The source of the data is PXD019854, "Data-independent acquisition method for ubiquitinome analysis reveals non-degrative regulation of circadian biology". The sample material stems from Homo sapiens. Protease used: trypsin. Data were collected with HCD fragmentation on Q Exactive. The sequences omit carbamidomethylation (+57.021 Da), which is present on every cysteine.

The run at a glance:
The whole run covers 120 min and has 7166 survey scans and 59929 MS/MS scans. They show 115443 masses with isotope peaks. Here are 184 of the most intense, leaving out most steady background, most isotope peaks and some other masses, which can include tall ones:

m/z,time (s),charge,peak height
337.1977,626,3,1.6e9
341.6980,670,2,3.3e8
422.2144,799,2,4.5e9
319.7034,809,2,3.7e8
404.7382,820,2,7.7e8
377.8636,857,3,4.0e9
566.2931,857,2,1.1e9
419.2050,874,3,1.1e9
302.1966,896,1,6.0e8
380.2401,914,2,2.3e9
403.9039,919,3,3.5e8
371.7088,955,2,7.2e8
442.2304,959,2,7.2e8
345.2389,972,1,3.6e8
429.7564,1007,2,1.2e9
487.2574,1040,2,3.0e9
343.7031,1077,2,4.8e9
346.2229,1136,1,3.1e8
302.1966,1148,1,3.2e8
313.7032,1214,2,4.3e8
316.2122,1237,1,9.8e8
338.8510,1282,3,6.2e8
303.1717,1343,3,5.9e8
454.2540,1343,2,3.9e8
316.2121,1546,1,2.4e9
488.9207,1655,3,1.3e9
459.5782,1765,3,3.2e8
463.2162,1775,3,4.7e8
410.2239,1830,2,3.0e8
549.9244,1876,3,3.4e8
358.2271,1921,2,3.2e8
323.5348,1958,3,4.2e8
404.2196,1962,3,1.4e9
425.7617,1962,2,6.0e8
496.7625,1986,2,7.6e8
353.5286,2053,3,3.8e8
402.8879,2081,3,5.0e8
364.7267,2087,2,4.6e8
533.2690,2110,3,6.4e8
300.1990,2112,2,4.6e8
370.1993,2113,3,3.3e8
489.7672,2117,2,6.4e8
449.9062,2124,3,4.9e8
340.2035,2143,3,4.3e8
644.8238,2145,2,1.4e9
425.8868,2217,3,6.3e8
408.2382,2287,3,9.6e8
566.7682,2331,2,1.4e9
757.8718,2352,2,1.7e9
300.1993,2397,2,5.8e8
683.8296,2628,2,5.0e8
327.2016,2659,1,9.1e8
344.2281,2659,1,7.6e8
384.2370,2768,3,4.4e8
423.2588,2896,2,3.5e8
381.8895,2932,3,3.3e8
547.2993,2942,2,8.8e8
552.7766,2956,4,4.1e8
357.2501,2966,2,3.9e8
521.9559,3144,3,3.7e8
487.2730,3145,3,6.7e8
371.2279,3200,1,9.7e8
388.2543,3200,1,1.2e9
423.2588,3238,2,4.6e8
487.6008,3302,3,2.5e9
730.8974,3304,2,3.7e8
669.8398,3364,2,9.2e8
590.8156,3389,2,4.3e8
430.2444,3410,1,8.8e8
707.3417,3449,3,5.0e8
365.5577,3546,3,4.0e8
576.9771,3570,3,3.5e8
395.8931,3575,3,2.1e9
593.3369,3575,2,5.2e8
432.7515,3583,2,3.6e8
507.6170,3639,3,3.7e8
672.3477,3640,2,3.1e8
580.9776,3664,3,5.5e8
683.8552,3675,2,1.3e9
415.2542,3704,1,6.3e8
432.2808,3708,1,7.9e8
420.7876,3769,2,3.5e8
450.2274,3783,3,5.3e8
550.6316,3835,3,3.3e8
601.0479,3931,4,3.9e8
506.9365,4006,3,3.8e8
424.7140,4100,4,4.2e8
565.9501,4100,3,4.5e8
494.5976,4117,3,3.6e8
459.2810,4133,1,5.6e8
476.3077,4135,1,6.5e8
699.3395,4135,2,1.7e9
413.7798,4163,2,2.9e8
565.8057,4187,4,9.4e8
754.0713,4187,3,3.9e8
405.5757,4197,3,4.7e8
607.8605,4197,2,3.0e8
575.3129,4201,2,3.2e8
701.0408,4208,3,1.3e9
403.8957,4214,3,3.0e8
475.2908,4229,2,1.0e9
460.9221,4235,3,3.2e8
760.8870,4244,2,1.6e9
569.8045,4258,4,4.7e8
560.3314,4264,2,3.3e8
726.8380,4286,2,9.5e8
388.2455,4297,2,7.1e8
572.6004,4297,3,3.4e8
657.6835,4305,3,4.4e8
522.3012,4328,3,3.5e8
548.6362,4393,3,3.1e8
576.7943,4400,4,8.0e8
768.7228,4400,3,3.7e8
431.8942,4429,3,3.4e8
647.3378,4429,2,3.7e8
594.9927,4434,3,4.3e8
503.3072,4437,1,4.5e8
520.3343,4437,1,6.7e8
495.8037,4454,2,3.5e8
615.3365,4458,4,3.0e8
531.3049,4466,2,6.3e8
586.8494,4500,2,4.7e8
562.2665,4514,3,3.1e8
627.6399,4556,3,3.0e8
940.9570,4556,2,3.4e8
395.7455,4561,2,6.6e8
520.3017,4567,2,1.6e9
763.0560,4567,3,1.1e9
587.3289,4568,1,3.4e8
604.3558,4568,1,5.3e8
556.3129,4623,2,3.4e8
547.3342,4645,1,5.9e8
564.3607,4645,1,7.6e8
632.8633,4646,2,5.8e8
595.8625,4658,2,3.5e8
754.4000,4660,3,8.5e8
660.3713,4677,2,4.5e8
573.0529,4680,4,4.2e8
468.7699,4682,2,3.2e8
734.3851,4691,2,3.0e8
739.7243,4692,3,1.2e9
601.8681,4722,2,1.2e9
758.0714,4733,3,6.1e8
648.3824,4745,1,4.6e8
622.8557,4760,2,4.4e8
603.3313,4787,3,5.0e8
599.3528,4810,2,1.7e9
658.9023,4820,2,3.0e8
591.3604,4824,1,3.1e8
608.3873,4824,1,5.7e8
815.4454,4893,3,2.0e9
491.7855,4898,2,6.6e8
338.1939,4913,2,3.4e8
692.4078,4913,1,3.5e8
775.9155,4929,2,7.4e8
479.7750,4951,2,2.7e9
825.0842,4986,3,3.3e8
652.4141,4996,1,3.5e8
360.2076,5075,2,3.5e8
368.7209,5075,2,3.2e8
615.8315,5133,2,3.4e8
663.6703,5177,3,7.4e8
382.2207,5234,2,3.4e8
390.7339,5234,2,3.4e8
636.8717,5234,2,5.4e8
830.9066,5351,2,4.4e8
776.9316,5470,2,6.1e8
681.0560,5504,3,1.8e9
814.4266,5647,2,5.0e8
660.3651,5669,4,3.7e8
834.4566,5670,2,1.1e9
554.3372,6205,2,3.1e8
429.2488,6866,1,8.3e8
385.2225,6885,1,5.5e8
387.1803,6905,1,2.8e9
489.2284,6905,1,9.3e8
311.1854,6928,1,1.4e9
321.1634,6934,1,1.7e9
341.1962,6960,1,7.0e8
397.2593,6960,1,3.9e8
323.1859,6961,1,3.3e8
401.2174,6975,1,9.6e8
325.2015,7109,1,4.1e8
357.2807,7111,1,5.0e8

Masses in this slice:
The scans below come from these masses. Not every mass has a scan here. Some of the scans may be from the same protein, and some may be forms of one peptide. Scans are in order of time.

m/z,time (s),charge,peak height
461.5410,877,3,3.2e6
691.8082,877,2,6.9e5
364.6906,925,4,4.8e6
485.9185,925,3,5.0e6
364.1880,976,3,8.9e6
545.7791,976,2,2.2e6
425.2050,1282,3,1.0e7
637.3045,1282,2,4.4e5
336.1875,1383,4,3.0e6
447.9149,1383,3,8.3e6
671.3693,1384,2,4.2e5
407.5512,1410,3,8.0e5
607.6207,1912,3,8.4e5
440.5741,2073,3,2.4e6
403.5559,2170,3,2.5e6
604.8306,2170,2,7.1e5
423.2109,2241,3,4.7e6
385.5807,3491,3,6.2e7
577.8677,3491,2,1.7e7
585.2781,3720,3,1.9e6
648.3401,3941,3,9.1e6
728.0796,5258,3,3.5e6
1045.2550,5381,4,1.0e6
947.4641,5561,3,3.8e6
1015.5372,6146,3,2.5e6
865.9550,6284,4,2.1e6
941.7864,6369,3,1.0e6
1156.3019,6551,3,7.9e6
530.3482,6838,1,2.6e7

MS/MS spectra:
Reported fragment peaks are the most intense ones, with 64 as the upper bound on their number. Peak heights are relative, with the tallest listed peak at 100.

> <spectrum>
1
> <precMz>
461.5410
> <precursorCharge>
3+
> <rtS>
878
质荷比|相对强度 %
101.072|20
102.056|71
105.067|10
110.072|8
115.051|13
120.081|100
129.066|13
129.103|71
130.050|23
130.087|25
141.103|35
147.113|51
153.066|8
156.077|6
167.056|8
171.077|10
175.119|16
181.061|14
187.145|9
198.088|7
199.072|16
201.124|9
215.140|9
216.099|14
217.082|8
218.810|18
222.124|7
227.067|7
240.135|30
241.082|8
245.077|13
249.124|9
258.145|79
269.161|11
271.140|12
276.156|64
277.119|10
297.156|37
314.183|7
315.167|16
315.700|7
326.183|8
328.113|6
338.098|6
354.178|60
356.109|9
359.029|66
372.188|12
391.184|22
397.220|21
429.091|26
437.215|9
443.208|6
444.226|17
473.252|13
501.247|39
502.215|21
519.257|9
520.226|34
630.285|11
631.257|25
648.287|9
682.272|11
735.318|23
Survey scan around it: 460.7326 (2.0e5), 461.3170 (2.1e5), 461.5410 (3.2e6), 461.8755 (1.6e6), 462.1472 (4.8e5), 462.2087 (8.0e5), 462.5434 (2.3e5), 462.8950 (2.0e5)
What each peak is:
120.081  F immonium
258.145  y2-H2O
102.056  a1
129.103  y1-H2O
276.156  y2
354.178  b2-H2O
147.113  y1
501.247  b3-H2O
520.226  y4
130.087  y1-NH3
631.257  y5-NH3
391.184  y3
502.215  y4-H2O
101.072  Q immonium
199.072  internal ES-H2O
216.099  internal SQ
245.077  internal ED
372.188  b2
630.285  b4-H2O
277.119  internal FE
519.257  b3
249.124  internal FE-CO
217.082  internal ES
227.067  internal ED-H2O
198.088  internal SQ-H2O
Best hit: EK[+114.0429]FESQEDEK
Probability correct: 0.99

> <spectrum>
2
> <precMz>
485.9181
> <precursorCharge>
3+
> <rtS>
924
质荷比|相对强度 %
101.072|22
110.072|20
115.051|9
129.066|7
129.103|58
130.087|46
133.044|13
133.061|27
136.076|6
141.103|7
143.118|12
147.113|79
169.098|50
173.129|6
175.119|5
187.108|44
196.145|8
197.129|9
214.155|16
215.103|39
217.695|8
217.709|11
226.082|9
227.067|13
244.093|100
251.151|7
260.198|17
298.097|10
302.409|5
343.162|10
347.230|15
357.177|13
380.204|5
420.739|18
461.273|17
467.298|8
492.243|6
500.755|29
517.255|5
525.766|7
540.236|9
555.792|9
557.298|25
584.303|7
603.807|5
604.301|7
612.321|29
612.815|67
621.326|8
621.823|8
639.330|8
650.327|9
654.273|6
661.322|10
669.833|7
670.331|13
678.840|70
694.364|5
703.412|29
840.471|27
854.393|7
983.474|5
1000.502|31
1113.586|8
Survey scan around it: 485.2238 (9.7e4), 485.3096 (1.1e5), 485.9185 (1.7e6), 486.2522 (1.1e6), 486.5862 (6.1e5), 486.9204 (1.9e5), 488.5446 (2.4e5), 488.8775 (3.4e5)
What each peak is:
244.093  internal DQ
147.113  y1
678.840  y10++
612.815  y9-NH3++
129.103  y1-H2O
130.087  y1-NH3
187.108  a2
215.103  b2
1000.502  y7
612.321  y9-H2O++
703.412  y5
500.755  y7++
840.471  y6
557.298  y8++
101.072  Q immonium
110.072  H immonium
420.739  y6++
461.273  y4
260.198  y2
347.230  y3
670.331  y10-NH3++
357.177  internal DQI
133.044  C(cam) immonium
298.097  internal CH
343.162  b3
540.236  internal CHK[+114.0429]
621.823  y9++ isotope
1113.586  y8
621.326  y9++
669.833  y10-H2O++
492.243  y7-NH3++
983.474  y7-NH3
380.204  internal HK[+114.0429]
Best hit: VDQICHK[+114.0429]NSIK
Probability correct: 0.99

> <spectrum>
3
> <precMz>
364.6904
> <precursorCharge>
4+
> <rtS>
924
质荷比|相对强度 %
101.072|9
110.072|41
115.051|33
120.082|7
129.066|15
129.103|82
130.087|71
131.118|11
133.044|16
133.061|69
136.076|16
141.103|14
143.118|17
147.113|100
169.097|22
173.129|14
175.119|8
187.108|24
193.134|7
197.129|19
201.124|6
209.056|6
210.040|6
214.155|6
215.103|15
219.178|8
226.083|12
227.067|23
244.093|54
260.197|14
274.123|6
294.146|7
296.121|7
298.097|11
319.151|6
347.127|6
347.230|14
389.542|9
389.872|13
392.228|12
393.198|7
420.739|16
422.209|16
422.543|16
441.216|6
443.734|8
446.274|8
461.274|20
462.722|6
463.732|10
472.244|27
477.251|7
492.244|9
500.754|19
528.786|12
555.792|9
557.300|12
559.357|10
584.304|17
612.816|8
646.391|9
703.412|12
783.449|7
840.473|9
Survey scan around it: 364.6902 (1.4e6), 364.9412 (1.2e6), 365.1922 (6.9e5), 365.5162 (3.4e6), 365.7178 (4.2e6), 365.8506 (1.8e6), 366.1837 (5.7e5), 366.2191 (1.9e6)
Same neutral mass as scan 2, in a different charge state and at about the same time. The peaks in common include scan 2's y2, y3, y4, y5, y6, y6++, y7++ and y8++.
What each peak is:
147.113  y1
129.103  y1-H2O
130.087  y1-NH3
110.072  H immonium
187.108  a2
461.274  y4
500.754  y7++
133.044  C(cam) immonium
420.739  y6++
215.103  b2
260.197  y2
347.230  y3
703.412  y5
557.300  y8++
492.244  y7-NH3++
101.072  Q immonium
840.473  y6
612.816  y9-NH3++
Best hit: VDQICHK[+114.0429]NSIK
Probability correct: 0.99

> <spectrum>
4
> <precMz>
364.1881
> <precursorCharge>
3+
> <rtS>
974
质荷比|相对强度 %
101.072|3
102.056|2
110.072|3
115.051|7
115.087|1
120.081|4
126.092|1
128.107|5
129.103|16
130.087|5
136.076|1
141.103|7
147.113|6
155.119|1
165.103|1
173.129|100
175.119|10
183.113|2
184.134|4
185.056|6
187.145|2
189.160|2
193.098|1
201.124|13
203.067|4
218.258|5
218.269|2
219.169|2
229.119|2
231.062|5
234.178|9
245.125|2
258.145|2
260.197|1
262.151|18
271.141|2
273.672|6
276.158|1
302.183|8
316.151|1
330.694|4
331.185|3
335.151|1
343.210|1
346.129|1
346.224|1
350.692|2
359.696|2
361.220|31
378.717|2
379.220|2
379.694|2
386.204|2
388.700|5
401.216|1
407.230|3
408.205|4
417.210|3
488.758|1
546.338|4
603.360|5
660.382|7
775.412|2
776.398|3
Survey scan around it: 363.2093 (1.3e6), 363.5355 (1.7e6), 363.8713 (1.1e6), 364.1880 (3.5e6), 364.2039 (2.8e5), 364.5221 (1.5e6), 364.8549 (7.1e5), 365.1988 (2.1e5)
What each peak is:
173.129  a2
361.220  y3
262.151  y2
201.124  b2
175.119  y1
302.183  y4++
660.382  y5
231.062  internal DD
603.360  y4
330.694  y5++
203.067  internal DD-CO
379.694  y6-NH3++
183.113  b2-H2O
775.412  y6
229.119  internal LD
245.125  y2-NH3
316.151  b3
343.210  y3-H2O
Best hit: SLDDGK[+114.0429]VSR
Probability correct: 0.99

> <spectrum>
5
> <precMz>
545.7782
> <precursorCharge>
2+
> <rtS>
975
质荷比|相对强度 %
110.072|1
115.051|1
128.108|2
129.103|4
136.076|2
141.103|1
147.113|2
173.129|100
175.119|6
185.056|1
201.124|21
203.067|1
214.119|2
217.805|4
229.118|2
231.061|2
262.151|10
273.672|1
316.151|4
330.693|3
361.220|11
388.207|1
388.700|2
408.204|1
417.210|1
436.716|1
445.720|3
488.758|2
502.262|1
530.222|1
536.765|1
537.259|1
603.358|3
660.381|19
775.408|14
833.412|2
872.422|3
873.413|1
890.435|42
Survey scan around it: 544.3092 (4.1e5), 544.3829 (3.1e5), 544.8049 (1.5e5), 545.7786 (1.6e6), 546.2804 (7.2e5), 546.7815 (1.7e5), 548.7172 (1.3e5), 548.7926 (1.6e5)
The same neutral mass as scan 4, at another charge and at about the same time. Shared peaks include scan 4's b3, y1, y2, y3, y4, y5, y5++ and y6.
What each peak is:
173.129  a2
890.435  y7
201.124  b2
660.381  y5
775.408  y6
361.220  y3
262.151  y2
175.119  y1
316.151  b3
872.422  y7-H2O
603.358  y4
445.720  y7++
330.693  y5++
231.061  internal DD
229.118  internal LD
873.413  y7-NH3
502.262  y8++
388.207  y6++
530.222  internal DDGK[+114.0429]
203.067  internal DD-CO
436.716  y7-H2O++
Best hit: SLDDGK[+114.0429]VSR
Probability correct: 0.99

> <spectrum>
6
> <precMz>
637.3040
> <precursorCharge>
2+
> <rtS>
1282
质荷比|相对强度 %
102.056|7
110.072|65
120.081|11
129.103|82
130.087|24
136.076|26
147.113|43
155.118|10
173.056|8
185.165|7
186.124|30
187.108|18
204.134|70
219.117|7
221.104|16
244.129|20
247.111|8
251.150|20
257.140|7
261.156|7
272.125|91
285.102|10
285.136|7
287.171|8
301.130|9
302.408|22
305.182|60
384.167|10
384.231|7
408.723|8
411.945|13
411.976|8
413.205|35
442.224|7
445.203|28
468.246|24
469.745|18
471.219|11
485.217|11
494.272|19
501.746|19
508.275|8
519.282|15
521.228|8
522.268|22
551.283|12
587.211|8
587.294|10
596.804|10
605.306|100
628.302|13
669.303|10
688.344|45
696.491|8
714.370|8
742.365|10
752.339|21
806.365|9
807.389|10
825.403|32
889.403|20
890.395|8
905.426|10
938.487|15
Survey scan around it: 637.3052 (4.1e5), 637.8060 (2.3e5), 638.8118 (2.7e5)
What each peak is:
605.306  y5
272.125  b3
129.103  y1-H2O
204.134  y2
110.072  H immonium
305.182  y3
688.344  y6-CH4SO
147.113  y1
413.205  y7-CH4SO++
825.403  y7-CH4SO
186.124  y2-H2O
445.203  y7++
136.076  Y immonium
468.246  y4
130.087  y1-NH3
522.268  b5
752.339  y6
244.129  a3
889.403  y7
251.150  internal LH
501.746  y8++
494.272  a5
187.108  y2-NH3
469.745  y8-CH4SO++
938.487  y8-CH4SO
519.282  y9-CH4SO++
628.302  precursor-H2O++
551.283  y9++
485.217  b8++
669.303  b6
285.102  internal HM[+15.9949]
587.294  y5-H2O
742.365  b7-CH4SO
905.426  b8-CH4SO
301.130  internal HY
806.365  b7
287.171  y3-H2O
173.056  b2
Best hit: GDVLHM[+15.9949]HYTGK
Probability correct: 0.99

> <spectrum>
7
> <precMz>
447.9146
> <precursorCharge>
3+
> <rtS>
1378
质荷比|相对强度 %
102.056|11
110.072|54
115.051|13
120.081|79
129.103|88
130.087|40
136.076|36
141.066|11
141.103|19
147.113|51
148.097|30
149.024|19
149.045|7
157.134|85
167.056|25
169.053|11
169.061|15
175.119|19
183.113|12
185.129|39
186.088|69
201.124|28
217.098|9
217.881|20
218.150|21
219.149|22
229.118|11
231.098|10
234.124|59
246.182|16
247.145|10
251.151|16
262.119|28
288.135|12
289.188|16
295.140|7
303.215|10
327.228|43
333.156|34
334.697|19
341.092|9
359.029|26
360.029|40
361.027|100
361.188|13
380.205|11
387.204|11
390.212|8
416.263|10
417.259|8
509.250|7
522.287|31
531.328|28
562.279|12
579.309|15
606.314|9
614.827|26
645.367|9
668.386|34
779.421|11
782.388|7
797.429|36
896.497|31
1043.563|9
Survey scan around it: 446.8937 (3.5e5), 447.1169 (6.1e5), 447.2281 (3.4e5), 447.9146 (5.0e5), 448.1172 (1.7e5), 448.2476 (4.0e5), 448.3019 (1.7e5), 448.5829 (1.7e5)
What each peak is:
129.103  y1-H2O
157.134  a2
120.081  F immonium
186.088  internal AN
234.124  internal NF-CO
110.072  H immonium
147.113  y1
130.087  y1-NH3
185.129  b2
797.429  y6
333.156  internal ANF
668.386  y5
896.497  y7
522.287  y8++
531.328  y4
201.124  y2-NH3
262.119  internal NF
614.827  y10++
219.149  internal FV-CO
218.150  y2
334.697  y5++
289.188  y3
579.309  y9++
361.188  internal NFV
380.205  internal HK[+114.0429]
779.421  y6-H2O
102.056  E immonium
229.118  internal VE
247.145  internal FV
1043.563  y8
606.314  y10-NH3++
390.212  y6-H2O++
509.250  internal EHK[+114.0429]
Best hit: IANFVEHK[+114.0429]AAK
Probability correct: 0.99

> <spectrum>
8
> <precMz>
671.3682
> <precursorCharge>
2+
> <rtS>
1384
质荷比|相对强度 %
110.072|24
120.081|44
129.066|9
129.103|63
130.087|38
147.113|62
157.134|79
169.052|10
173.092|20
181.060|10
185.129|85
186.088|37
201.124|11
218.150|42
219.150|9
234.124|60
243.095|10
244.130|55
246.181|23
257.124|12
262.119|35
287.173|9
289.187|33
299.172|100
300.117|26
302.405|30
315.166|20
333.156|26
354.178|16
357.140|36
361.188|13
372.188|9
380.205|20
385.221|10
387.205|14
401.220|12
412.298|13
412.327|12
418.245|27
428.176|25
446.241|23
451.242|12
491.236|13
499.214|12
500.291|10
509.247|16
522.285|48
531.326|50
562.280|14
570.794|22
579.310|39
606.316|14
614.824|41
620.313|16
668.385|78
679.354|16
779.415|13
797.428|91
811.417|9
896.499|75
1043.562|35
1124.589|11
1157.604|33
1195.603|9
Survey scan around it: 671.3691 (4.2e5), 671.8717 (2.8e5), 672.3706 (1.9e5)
Same neutral mass as scan 7, at another charge and at about the same time. Shared peaks include that scan's y4, y5, y6, y7, y8, y8++, y9++ and y10++.
What each peak is:
299.172  b3
797.428  y6
185.129  b2
157.134  a2
668.385  y5
896.499  y7
129.103  y1-H2O
147.113  y1
234.124  internal NF-CO
531.326  y4
522.285  y8++
120.081  F immonium
218.150  y2
614.824  y10++
579.310  y9++
130.087  y1-NH3
186.088  internal AN
262.119  internal NF
1043.562  y8
1157.604  y9
289.187  y3
418.245  a4
333.156  internal ANF
110.072  H immonium
446.241  b4
570.794  y9-NH3++
380.205  internal HK[+114.0429]
509.247  internal EHK[+114.0429]
606.316  y10-NH3++
491.236  internal EHK[+114.0429]-H2O
361.188  internal NFV
779.415  y6-H2O
451.242  internal HK[+114.0429]A
201.124  y2-NH3
1124.589  b9
385.221  internal K[+114.0429]AA
811.417  b7
Best hit: IANFVEHK[+114.0429]AAK
Probability correct: 0.99

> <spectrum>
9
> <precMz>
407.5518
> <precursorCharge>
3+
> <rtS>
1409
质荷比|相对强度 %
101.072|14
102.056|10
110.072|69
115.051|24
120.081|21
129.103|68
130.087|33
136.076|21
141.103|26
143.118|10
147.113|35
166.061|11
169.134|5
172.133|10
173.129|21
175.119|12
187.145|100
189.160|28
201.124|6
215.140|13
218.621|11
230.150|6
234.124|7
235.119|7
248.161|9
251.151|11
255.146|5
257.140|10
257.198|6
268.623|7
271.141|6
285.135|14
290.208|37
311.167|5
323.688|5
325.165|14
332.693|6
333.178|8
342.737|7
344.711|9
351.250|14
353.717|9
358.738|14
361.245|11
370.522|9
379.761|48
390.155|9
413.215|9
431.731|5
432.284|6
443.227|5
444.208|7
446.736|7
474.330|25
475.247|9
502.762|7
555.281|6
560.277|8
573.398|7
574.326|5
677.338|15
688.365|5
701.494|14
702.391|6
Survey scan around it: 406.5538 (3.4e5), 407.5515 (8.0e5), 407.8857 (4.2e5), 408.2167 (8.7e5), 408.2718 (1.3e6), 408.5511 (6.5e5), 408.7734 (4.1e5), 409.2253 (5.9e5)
What each peak is: -
Best hit: none found

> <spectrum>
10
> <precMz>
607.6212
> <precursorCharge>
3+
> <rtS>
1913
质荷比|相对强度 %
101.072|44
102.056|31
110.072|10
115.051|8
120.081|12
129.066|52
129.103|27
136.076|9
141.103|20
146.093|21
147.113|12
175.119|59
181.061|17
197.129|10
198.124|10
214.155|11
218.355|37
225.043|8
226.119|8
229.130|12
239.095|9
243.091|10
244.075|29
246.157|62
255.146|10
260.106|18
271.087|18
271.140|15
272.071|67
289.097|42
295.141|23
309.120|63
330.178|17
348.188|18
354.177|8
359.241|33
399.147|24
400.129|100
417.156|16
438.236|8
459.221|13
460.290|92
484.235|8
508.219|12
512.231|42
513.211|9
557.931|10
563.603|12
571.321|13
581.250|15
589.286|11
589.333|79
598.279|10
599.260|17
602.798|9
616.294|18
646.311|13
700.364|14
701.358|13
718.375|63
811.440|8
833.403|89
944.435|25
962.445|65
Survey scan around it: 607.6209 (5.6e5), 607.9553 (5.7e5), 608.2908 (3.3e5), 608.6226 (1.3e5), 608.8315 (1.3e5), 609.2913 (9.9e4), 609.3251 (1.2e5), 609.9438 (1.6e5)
What each peak is:
400.129  b3-NH3
460.290  y4
833.403  y7
589.333  y5
272.071  b2-NH3
962.445  y8
718.375  y6
246.157  y2
175.119  y1
101.072  a1
512.231  b4-H2O
289.097  b2
359.241  y3
102.056  E immonium
944.435  y8-H2O
399.147  b3-H2O
271.087  b2-H2O
330.178  internal SK[+114.0429]
599.260  b5-H2O
417.156  b3
700.364  y6-H2O
459.221  internal SK[+114.0429]E
571.321  y5-H2O
646.311  y10++
229.130  y2-NH3
602.798  y9++
513.211  b4-NH3
Best hit: QCQISK[+114.0429]EDEETLAR
Probability correct: 0.99

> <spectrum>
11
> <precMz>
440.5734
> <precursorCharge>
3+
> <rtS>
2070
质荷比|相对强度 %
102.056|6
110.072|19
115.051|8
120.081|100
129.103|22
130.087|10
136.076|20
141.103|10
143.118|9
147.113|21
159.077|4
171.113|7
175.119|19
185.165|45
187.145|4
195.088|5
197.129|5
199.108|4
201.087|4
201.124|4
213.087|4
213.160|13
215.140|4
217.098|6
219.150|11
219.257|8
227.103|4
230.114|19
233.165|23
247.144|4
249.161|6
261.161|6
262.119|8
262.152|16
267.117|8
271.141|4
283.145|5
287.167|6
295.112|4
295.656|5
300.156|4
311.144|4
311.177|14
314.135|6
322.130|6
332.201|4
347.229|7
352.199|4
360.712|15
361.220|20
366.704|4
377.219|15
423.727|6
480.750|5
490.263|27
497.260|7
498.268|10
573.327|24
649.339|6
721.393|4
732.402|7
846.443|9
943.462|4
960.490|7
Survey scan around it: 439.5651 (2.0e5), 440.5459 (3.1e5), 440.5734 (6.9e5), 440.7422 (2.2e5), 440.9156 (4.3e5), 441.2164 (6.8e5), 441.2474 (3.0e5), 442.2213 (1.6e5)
What each peak is:
120.081  F immonium
185.165  a2
490.263  y4
361.220  y3
175.119  y1
262.152  y2
213.160  b2
846.443  y6
732.402  y5
960.490  y7
102.056  E immonium
423.727  y6++
480.750  y7++
366.704  y5++
943.462  y7-NH3
Best hit: VLFNNK[+114.0429]EVSR
Probability correct: 0.99

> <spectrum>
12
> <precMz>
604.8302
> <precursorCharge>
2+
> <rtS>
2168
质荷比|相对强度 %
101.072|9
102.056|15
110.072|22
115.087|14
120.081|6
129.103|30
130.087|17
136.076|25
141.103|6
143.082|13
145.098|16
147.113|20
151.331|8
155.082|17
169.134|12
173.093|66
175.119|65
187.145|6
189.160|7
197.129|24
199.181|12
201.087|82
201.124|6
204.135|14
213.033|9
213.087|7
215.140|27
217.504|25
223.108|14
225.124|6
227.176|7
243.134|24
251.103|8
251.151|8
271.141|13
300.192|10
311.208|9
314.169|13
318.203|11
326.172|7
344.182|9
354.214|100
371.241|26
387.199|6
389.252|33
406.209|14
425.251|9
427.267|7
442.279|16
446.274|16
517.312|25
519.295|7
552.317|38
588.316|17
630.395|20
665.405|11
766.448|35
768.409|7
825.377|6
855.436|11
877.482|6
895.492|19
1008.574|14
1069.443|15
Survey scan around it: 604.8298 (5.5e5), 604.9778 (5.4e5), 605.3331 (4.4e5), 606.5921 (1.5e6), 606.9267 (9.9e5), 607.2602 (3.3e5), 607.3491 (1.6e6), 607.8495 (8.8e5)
What each peak is:
201.087  b2
173.093  a2
552.317  y3
766.448  y5
389.252  y2
129.103  y1-H2O
371.241  y2-H2O
136.076  Y immonium
147.113  y1
895.492  y6
130.087  y1-NH3
102.056  E immonium
1008.574  y7
314.169  b3
665.405  y4
344.182  internal LET
326.172  internal LET-H2O
519.295  internal LYK[+114.0429]
877.482  y6-H2O
Best hit: AELETLYK[+114.0429]K
Probability correct: 0.99

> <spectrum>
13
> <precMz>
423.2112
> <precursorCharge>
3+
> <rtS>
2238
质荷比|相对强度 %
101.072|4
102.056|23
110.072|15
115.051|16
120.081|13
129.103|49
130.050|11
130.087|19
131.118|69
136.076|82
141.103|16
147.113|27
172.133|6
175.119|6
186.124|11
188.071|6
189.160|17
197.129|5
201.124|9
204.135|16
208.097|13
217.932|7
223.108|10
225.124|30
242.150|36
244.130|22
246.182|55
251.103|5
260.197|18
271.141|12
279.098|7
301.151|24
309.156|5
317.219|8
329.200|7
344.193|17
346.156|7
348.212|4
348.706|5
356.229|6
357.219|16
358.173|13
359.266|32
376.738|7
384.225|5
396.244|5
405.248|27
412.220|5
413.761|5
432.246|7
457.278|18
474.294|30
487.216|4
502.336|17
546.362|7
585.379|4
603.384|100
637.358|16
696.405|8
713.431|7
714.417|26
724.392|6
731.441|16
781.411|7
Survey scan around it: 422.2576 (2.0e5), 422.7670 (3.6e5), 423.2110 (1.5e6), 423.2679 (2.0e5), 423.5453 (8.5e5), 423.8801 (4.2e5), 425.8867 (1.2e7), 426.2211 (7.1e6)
What each peak is:
136.076  Y immonium
246.182  y2
129.103  y1-H2O
474.294  y4
147.113  y1
102.056  E immonium
130.087  y1-NH3
357.219  y3-H2O
637.358  y5
Best hit: TPVM[+15.9949]EGYVEVK
Probability correct: 0.70

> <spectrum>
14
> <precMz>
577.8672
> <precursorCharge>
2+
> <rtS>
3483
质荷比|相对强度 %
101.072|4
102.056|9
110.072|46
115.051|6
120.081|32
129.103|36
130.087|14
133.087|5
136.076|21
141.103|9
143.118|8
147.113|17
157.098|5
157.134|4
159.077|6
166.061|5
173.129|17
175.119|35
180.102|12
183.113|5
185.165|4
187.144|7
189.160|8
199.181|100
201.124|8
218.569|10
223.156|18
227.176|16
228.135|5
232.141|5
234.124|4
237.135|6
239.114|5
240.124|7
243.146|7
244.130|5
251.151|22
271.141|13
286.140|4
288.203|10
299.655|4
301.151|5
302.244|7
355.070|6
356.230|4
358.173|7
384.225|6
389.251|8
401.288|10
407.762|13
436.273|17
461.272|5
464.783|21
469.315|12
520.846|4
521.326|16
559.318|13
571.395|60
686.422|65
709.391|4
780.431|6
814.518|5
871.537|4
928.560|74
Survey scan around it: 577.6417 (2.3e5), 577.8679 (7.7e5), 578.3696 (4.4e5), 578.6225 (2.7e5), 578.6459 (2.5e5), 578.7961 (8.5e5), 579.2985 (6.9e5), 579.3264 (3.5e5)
What each peak is:
199.181  a2
928.560  y7
686.422  y6
571.395  y5
175.119  y1
464.783  y7++
521.326  y8++
227.176  b2
469.315  b3
288.203  y2
401.288  y3
358.173  internal K[+114.0429]D
286.140  internal DGL
356.230  internal IK[+114.0429]
Best hit: LIK[+114.0429]DGLIIR
Probability correct: 0.99

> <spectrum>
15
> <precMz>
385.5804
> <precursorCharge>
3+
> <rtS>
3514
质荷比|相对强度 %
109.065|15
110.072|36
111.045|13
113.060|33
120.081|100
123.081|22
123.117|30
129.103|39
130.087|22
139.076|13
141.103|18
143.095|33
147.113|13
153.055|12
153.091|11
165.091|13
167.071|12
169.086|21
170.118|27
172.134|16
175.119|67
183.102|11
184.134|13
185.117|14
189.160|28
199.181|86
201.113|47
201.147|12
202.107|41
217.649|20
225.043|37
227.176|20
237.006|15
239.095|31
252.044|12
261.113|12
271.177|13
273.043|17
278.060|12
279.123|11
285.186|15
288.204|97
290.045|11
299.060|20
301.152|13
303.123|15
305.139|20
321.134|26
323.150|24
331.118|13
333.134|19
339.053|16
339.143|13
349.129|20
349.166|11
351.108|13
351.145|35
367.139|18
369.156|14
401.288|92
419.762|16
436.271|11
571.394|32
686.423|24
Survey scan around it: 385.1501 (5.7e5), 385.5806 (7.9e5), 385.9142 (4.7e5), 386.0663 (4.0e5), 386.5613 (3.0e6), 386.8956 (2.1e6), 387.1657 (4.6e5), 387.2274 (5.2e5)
Same neutral mass as scan 14, at another charge. The peaks in common include that scan's b2, y1, y2, y3, y5 and y6.
What each peak is:
288.204  y2
401.288  y3
199.181  a2
175.119  y1
571.394  y5
686.423  y6
227.176  b2
271.177  y2-NH3
201.147  y3++
Best hit: LIK[+114.0429]DGLIIR
Probability correct: 0.99

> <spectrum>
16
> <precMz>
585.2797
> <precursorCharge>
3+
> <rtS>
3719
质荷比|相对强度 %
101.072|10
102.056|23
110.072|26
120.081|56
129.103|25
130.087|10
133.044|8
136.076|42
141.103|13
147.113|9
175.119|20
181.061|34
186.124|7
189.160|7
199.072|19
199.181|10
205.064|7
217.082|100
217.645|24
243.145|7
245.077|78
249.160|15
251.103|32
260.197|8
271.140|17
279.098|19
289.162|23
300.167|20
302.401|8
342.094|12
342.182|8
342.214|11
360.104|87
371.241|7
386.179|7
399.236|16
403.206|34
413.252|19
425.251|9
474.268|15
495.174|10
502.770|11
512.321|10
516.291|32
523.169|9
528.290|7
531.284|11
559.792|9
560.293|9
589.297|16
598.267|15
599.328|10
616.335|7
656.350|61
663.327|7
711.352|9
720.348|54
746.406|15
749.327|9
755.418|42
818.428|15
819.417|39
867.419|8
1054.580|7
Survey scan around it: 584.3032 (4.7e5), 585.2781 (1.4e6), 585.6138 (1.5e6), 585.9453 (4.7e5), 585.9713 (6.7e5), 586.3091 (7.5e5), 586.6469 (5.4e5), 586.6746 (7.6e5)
What each peak is:
217.082  a2
360.104  b3
245.077  b2
656.350  y7-CH4SO
720.348  y7
755.418  y8-CH4SO
136.076  Y immonium
819.417  y8
403.206  y4
251.103  internal DY-CO
516.291  y5
102.056  E immonium
289.162  y3
300.167  internal GK[+114.0429]
175.119  y1
279.098  internal DY
413.252  internal LGK[+114.0429]
399.236  internal GK[+114.0429]V
342.094  b3-H2O
342.214  internal K[+114.0429]V
531.284  y9++
512.321  internal LGK[+114.0429]V
495.174  a4
599.328  y6-CH4SO
523.169  b4
560.293  y10++ isotope
559.792  y10++
663.327  y6
205.064  internal GM[+15.9949]
1054.580  y10-CH4SO
616.335  y11++
386.179  y4-NH3
Best hit: DEDYLGK[+114.0429]VGM[+15.9949]LNGGR
Probability correct: 0.99

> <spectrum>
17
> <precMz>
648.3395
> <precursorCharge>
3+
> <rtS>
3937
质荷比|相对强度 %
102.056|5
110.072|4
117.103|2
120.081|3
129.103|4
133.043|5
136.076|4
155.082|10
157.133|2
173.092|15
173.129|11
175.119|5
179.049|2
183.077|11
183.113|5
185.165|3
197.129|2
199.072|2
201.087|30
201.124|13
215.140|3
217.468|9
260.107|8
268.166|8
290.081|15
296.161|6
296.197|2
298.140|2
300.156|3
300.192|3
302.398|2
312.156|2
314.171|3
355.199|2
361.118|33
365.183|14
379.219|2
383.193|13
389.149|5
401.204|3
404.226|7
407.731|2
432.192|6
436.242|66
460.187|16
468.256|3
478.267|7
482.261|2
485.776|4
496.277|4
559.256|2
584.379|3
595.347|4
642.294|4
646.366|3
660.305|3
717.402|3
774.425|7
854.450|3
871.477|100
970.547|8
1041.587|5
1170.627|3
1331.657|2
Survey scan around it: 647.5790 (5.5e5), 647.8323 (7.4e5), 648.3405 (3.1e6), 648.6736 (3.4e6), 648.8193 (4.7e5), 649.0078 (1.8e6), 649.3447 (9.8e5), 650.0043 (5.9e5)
What each peak is:
871.477  y8
436.242  y8++
361.118  internal CEA
201.087  b2
460.187  internal VCEA
173.092  a2
290.081  internal CE
201.124  internal IS
383.193  b4-H2O
173.129  internal IS-CO
183.077  b2-H2O
155.082  internal PG
268.166  internal AVP
970.547  y9
260.107  internal VC
774.425  y7
404.226  y4
296.161  b3-H2O
175.119  y1
102.056  a1
133.043  C(cam) immonium
389.149  internal VCE
1041.587  y10
183.113  internal IS-H2O
496.277  b5-H2O
485.776  y9++
595.347  b6-H2O
1170.627  y11
300.156  internal EAV
854.450  y8-NH3
300.192  internal SLV
717.402  y6
468.256  internal PGAK[+114.0429]
401.204  b4
646.366  y5
314.171  b3
197.129  internal VP
Best hit: EAISLVCEAVPGAK[+114.0429]GATR
Probability correct: 0.99

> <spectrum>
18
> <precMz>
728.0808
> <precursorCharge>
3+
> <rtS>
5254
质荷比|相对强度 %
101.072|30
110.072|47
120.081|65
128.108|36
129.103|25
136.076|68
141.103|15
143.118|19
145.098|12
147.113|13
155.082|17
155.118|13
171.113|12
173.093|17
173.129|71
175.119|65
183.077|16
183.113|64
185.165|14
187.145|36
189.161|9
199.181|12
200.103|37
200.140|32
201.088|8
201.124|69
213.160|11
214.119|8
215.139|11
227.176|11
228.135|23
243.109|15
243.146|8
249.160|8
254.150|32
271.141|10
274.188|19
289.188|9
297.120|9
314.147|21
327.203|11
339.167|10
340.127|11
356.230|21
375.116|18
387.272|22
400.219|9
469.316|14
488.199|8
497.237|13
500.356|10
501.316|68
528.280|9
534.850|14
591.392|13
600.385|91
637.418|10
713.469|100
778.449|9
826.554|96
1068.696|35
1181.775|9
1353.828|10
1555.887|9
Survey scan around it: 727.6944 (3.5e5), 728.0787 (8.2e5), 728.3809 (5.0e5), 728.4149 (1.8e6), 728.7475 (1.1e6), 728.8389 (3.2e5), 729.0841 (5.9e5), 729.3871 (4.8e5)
What each peak is:
713.469  y6
826.554  y7
600.385  y5
173.129  a2
201.124  b2
501.316  y4
175.119  y1
183.113  b2-H2O
200.103  internal AQ
1068.696  y8
200.140  internal NL-CO
254.150  b3-H2O
101.072  Q immonium
228.135  internal NL
387.272  y3
356.230  internal IK[+114.0429]
314.147  internal AQN
274.188  y2
375.116  internal SDGD
155.082  internal TA-H2O
173.093  internal TA
243.109  internal QN
185.165  internal LV-CO
534.850  y8++
469.316  internal IK[+114.0429]L
591.392  y9++
497.237  b5-NH3
145.098  internal TA-CO
199.181  internal LL-CO
227.176  internal LL
213.160  internal LV
327.203  internal LVN
1353.828  y11
1181.775  y9
778.449  y13++
400.219  b4
528.280  internal GDIK[+114.0429]
1555.887  y13
214.119  internal VN
Best hit: VTAQNLSDGDIK[+114.0429]LLVNIVR
Probability correct: 0.99

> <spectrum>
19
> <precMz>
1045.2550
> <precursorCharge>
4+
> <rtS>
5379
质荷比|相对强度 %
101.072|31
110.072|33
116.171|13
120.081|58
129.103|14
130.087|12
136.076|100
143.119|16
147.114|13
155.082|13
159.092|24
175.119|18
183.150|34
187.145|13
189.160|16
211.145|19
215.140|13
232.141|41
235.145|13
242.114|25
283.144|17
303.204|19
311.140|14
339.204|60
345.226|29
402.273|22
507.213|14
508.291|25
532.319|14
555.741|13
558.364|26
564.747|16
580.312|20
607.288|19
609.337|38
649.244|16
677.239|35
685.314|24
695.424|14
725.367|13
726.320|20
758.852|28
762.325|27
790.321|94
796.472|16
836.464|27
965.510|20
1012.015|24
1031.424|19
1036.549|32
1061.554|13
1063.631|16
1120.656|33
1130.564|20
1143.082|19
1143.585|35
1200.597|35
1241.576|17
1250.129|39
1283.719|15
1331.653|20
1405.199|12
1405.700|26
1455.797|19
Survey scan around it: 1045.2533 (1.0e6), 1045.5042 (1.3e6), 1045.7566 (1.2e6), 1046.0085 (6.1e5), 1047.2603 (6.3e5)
What each peak is:
136.076  Y immonium
339.204  internal PIQ
120.081  F immonium
232.141  y2
609.337  y5
1036.549  y9
101.072  Q immonium
345.226  y3
836.464  y7
508.291  y4
965.510  y8
175.119  y1
Best hit: APIQTYVLGAN[+0.9840]NQETVK[+114.0429]YFQDADGCELAENITYLGR with an M+1 precursor
Probability correct: 0.15
Next best: APIQTYVLGANN[+0.9840]QETVK[+114.0429]YFQDADGCELAENITYLGR with an M+1 precursor - 0.15; APIQTYVLGANNQETVK[+114.0429]YFQDADGCELAENITYLGR with an M+2 precursor - 0.15
A deamidated peptide is hard to tell from a heavier isotope of the unmodified one.

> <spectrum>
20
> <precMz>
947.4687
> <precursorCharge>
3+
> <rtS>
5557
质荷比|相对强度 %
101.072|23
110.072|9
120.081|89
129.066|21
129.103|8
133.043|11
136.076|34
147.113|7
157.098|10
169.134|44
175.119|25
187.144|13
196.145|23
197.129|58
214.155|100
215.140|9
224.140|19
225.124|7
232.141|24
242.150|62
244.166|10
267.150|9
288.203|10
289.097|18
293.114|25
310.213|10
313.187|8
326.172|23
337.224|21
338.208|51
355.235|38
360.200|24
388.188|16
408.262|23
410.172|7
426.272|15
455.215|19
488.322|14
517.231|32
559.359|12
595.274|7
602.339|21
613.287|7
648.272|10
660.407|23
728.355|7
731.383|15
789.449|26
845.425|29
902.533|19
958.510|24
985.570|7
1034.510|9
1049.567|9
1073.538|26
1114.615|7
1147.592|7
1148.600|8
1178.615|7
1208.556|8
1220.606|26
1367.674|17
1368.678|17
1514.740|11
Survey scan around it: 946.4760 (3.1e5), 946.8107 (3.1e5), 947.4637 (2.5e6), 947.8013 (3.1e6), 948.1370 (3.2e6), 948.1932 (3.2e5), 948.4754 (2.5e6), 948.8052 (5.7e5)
What each peak is:
214.155  a2
120.081  F immonium
242.150  b2
197.129  internal PV
338.208  b3-NH3
169.134  internal PV-CO
355.235  b3
845.425  y6
1073.538  y8
1220.606  y9
175.119  y1
232.141  y2
360.200  y3
958.510  y7
326.172  internal PVE
101.072  a1
408.262  b4-H2O
337.224  b3-H2O
602.339  y4
455.215  internal PVEE
224.140  b2-H2O
289.097  internal CQ
1368.678  y10 isotope
1367.674  y10
731.383  y5
426.272  b4
133.043  C(cam) immonium
1514.740  y11
225.124  b2-NH3
410.172  internal FFD
613.287  internal PVEESA
Best hit: QILAPVEESACQFFFDLNEK[+114.0429]QGR
Probability correct: 0.90

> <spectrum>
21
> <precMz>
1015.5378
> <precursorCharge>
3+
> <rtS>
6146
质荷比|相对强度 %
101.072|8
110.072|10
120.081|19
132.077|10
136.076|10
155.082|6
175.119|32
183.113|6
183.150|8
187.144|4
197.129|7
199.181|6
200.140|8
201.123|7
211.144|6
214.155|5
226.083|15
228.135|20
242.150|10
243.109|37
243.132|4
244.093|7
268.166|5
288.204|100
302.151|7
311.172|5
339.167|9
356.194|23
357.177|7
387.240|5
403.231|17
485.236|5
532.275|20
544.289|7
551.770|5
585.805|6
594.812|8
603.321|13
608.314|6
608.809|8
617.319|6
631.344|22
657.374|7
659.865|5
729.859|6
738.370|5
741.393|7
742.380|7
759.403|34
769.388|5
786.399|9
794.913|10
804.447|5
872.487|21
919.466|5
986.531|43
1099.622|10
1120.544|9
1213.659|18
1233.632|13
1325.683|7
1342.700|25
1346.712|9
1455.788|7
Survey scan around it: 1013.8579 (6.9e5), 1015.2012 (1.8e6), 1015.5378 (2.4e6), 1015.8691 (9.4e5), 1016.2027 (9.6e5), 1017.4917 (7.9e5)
What each peak is:
288.204  y2
986.531  y8
243.109  internal NQ
759.403  y6
175.119  y1
1342.700  y11
356.194  internal INQ
631.344  y5
872.487  y7
228.135  internal IN
532.275  y4
120.081  F immonium
1213.659  y10
403.231  y3
226.083  internal EN-H2O
1233.632  b10
1099.622  y9
242.150  internal QI
794.913  b13++
1346.712  b11
786.399  b13-NH3++
339.167  internal IEN-H2O
1120.544  b9
200.140  internal IN-CO
101.072  Q immonium
608.809  b10-NH3++
183.150  a2
357.177  internal IEN
1325.683  y11-NH3
741.393  y6-H2O
244.093  internal EN
657.374  b5
742.380  y6-NH3
201.123  internal SL
544.289  internal PGFK[+114.0429]
1455.788  y12
302.151  internal PGF
617.319  b10++
608.314  b10-H2O++
211.144  b2
155.082  internal PG
183.113  internal SL-H2O
214.155  internal QI-CO
919.466  b7
485.236  internal NQIE
804.447  b6
551.770  b9-H2O++
268.166  b3
Best hit: IPGFK[+114.0429]FDNSLINQIENLNIQVEDIR with an M+1 precursor
Probability correct: 0.99

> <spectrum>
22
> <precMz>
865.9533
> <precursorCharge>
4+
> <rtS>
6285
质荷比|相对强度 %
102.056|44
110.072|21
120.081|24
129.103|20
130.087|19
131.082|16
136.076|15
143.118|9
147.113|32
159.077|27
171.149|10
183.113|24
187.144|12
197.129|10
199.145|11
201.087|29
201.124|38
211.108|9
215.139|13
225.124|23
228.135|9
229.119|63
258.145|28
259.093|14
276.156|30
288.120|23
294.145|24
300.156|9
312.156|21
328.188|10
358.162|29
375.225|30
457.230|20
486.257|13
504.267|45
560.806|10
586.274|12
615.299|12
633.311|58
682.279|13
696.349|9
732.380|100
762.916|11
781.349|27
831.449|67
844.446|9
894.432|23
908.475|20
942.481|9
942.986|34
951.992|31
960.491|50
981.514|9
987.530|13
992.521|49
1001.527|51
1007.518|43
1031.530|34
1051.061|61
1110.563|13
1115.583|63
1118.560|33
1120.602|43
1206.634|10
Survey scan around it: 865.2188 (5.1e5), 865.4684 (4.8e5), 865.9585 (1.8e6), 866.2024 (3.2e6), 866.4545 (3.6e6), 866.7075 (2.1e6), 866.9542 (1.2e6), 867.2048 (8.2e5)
What each peak is:
732.380  y6
831.449  y7
1115.583  b21++
229.119  internal VE
1051.061  b20++
633.311  y5
1001.527  b19++
960.491  y8
992.521  b19-H2O++
504.267  y4
102.056  E immonium
1007.518  b10
1120.602  b11
201.124  internal LS
942.986  b18-H2O++
1031.530  y9
1118.560  y10
147.113  y1
951.992  b18++
276.156  y2
375.225  y3
358.162  internal VEE
201.087  internal AE
258.145  y2-H2O
159.077  internal SA
781.349  b8
183.113  internal LS-H2O
288.120  internal SAE
894.432  b9
110.072  H immonium
457.230  internal EVVE
908.475  b17++
129.103  y1-H2O
130.087  y1-NH3
131.082  internal SA-CO
136.076  Y immonium
259.093  internal EE
682.279  b7
486.257  y4-H2O
615.299  y5-H2O
199.145  internal VV
762.916  b15++
171.149  internal VV-CO
1206.634  b23-H2O++
560.806  b11++
328.188  internal VVE
300.156  internal AEV
844.446  b16++
942.481  y8-H2O
228.135  b3
211.108  internal VE-H2O
696.349  internal PIGHYQ
Best hit: GGLSDDHVLILPIGHYQSVVELSAEVVEEVEK
Probability correct: 0.99

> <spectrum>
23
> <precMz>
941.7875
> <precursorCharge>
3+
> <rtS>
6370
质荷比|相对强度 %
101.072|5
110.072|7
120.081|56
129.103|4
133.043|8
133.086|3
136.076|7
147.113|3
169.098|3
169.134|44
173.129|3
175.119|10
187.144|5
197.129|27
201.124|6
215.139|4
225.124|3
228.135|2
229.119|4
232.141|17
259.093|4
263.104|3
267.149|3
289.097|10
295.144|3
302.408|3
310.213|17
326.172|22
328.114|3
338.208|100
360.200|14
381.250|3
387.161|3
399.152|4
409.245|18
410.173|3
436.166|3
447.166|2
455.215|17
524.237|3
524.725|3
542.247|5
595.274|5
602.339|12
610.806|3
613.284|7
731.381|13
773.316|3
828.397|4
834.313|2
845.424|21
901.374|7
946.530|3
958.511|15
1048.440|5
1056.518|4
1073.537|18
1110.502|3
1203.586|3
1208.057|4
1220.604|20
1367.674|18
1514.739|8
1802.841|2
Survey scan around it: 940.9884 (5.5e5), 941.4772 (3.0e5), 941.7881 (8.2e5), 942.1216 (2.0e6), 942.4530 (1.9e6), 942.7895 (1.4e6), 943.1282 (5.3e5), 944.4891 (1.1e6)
Against scan 20, this peptide measures about 17.04 Da lighter. Recurring here: that scan's y4, y5, y6, y7, y8, y9, y10 and y11.
What each peak is:
338.208  b3
120.081  F immonium
197.129  a2
326.172  internal PVE
845.424  y6
1220.604  y9
409.245  b4
1073.537  y8
1367.674  y10
232.141  y2
455.215  internal PVEE
310.213  a3
958.511  y7
360.200  y3
731.381  y5
602.339  y4
175.119  y1
289.097  internal CQ
133.043  C(cam) immonium
1514.739  y11
613.284  internal PVEESA
201.124  internal VE-CO
101.072  Q immonium
542.247  internal PVEES
828.397  y6-NH3
259.093  internal EE
229.119  internal VE
1208.057  y19++
1056.518  y8-NH3
295.144  internal FF
225.124  b2
1203.586  y9-NH3
410.173  internal FFD
436.166  internal CQF
381.250  a4
169.098  internal AP
263.104  internal FD
267.149  internal FF-CO
610.806  y9++
228.135  internal LN
1802.841  y13
447.166  internal SACQ
Best hit: [-17.0265]-QILAPVEESACQFFFDLNEK[+114.0429]QGR
Probability correct: 0.99

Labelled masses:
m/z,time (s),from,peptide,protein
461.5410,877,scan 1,EK[+114.0429]FESQEDEK,CC2D2A
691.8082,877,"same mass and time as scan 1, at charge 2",EK[+114.0429]FESQEDEK,CC2D2A
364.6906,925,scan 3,VDQICHK[+114.0429]NSIK,SAE1
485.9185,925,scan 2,VDQICHK[+114.0429]NSIK,SAE1
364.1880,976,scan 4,SLDDGK[+114.0429]VSR,SEC23IP
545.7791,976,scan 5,SLDDGK[+114.0429]VSR,SEC23IP
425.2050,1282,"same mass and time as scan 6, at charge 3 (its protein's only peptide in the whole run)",GDVLHM[+15.9949]HYTGK,FKBP2 (rests on one peptide)
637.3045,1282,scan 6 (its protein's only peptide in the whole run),GDVLHM[+15.9949]HYTGK,FKBP2 (rests on one peptide)
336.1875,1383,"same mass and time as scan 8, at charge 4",IANFVEHK[+114.0429]AAK,SEC23IP
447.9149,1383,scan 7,IANFVEHK[+114.0429]AAK,SEC23IP
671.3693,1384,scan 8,IANFVEHK[+114.0429]AAK,SEC23IP
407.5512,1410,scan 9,unknown,-
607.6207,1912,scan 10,QCQISK[+114.0429]EDEETLAR,CWF19L1
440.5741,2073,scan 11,VLFNNK[+114.0429]EVSR,CC2D2A
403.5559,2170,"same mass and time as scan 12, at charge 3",AELETLYK[+114.0429]K,CC2D2A
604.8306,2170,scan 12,AELETLYK[+114.0429]K,CC2D2A
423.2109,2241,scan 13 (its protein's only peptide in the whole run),TPVM[+15.9949]EGYVEVK (uncertain),"LOXL2, if the peptide is right (rests on one peptide)"
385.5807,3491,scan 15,LIK[+114.0429]DGLIIR,RPL19
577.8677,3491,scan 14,LIK[+114.0429]DGLIIR,RPL19
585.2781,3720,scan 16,DEDYLGK[+114.0429]VGM[+15.9949]LNGGR,SEC23IP
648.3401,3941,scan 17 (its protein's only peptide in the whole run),EAISLVCEAVPGAK[+114.0429]GATR,SHC1 (rests on one peptide)
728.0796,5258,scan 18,VTAQNLSDGDIK[+114.0429]LLVNIVR,CC2D2A
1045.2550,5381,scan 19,APIQTYVLGAN[+0.9840]NQETVK[+114.0429]YFQDADGCELAENITYLGR with an M+1 precursor (only a guess),"CWF19L1, if the peptide is right"
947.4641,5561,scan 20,QILAPVEESACQFFFDLNEK[+114.0429]QGR,CWF19L1
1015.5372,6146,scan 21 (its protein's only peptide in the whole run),IPGFK[+114.0429]FDNSLINQIENLNIQVEDIR with an M+1 precursor,LOXL2 (rests on one peptide)
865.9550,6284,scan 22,GGLSDDHVLILPIGHYQSVVELSAEVVEEVEK,CWF19L1
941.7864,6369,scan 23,[-17.0265]-QILAPVEESACQFFFDLNEK[+114.0429]QGR,CWF19L1
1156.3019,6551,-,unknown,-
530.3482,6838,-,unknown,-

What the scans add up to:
- Scans 1, 11, 12 and 18: 4 peptides of Coiled-coil and C2 domain-containing protein 2A (CC2D2A, Q9P2K1). These scans cover residues 375-383, 686-695, 1031-1049 and 1256-1265 of its 1620 residues.
- Scans 4, 5, 7, 8 and 16: 3 peptides of SEC23-interacting protein (SEC23IP, Q9Y6Y8). These scans cover residues 486-494, 696-706 and 932-946 of its 1000 residues.
- Scans 10, 20, 22 and 23: 3 peptides of CWF19-like protein 1 (CWF19L1, Q69YN2). These scans cover residues 278-300, 356-387 and 510-523 of its 538 residues. Scan 19 may belong here too.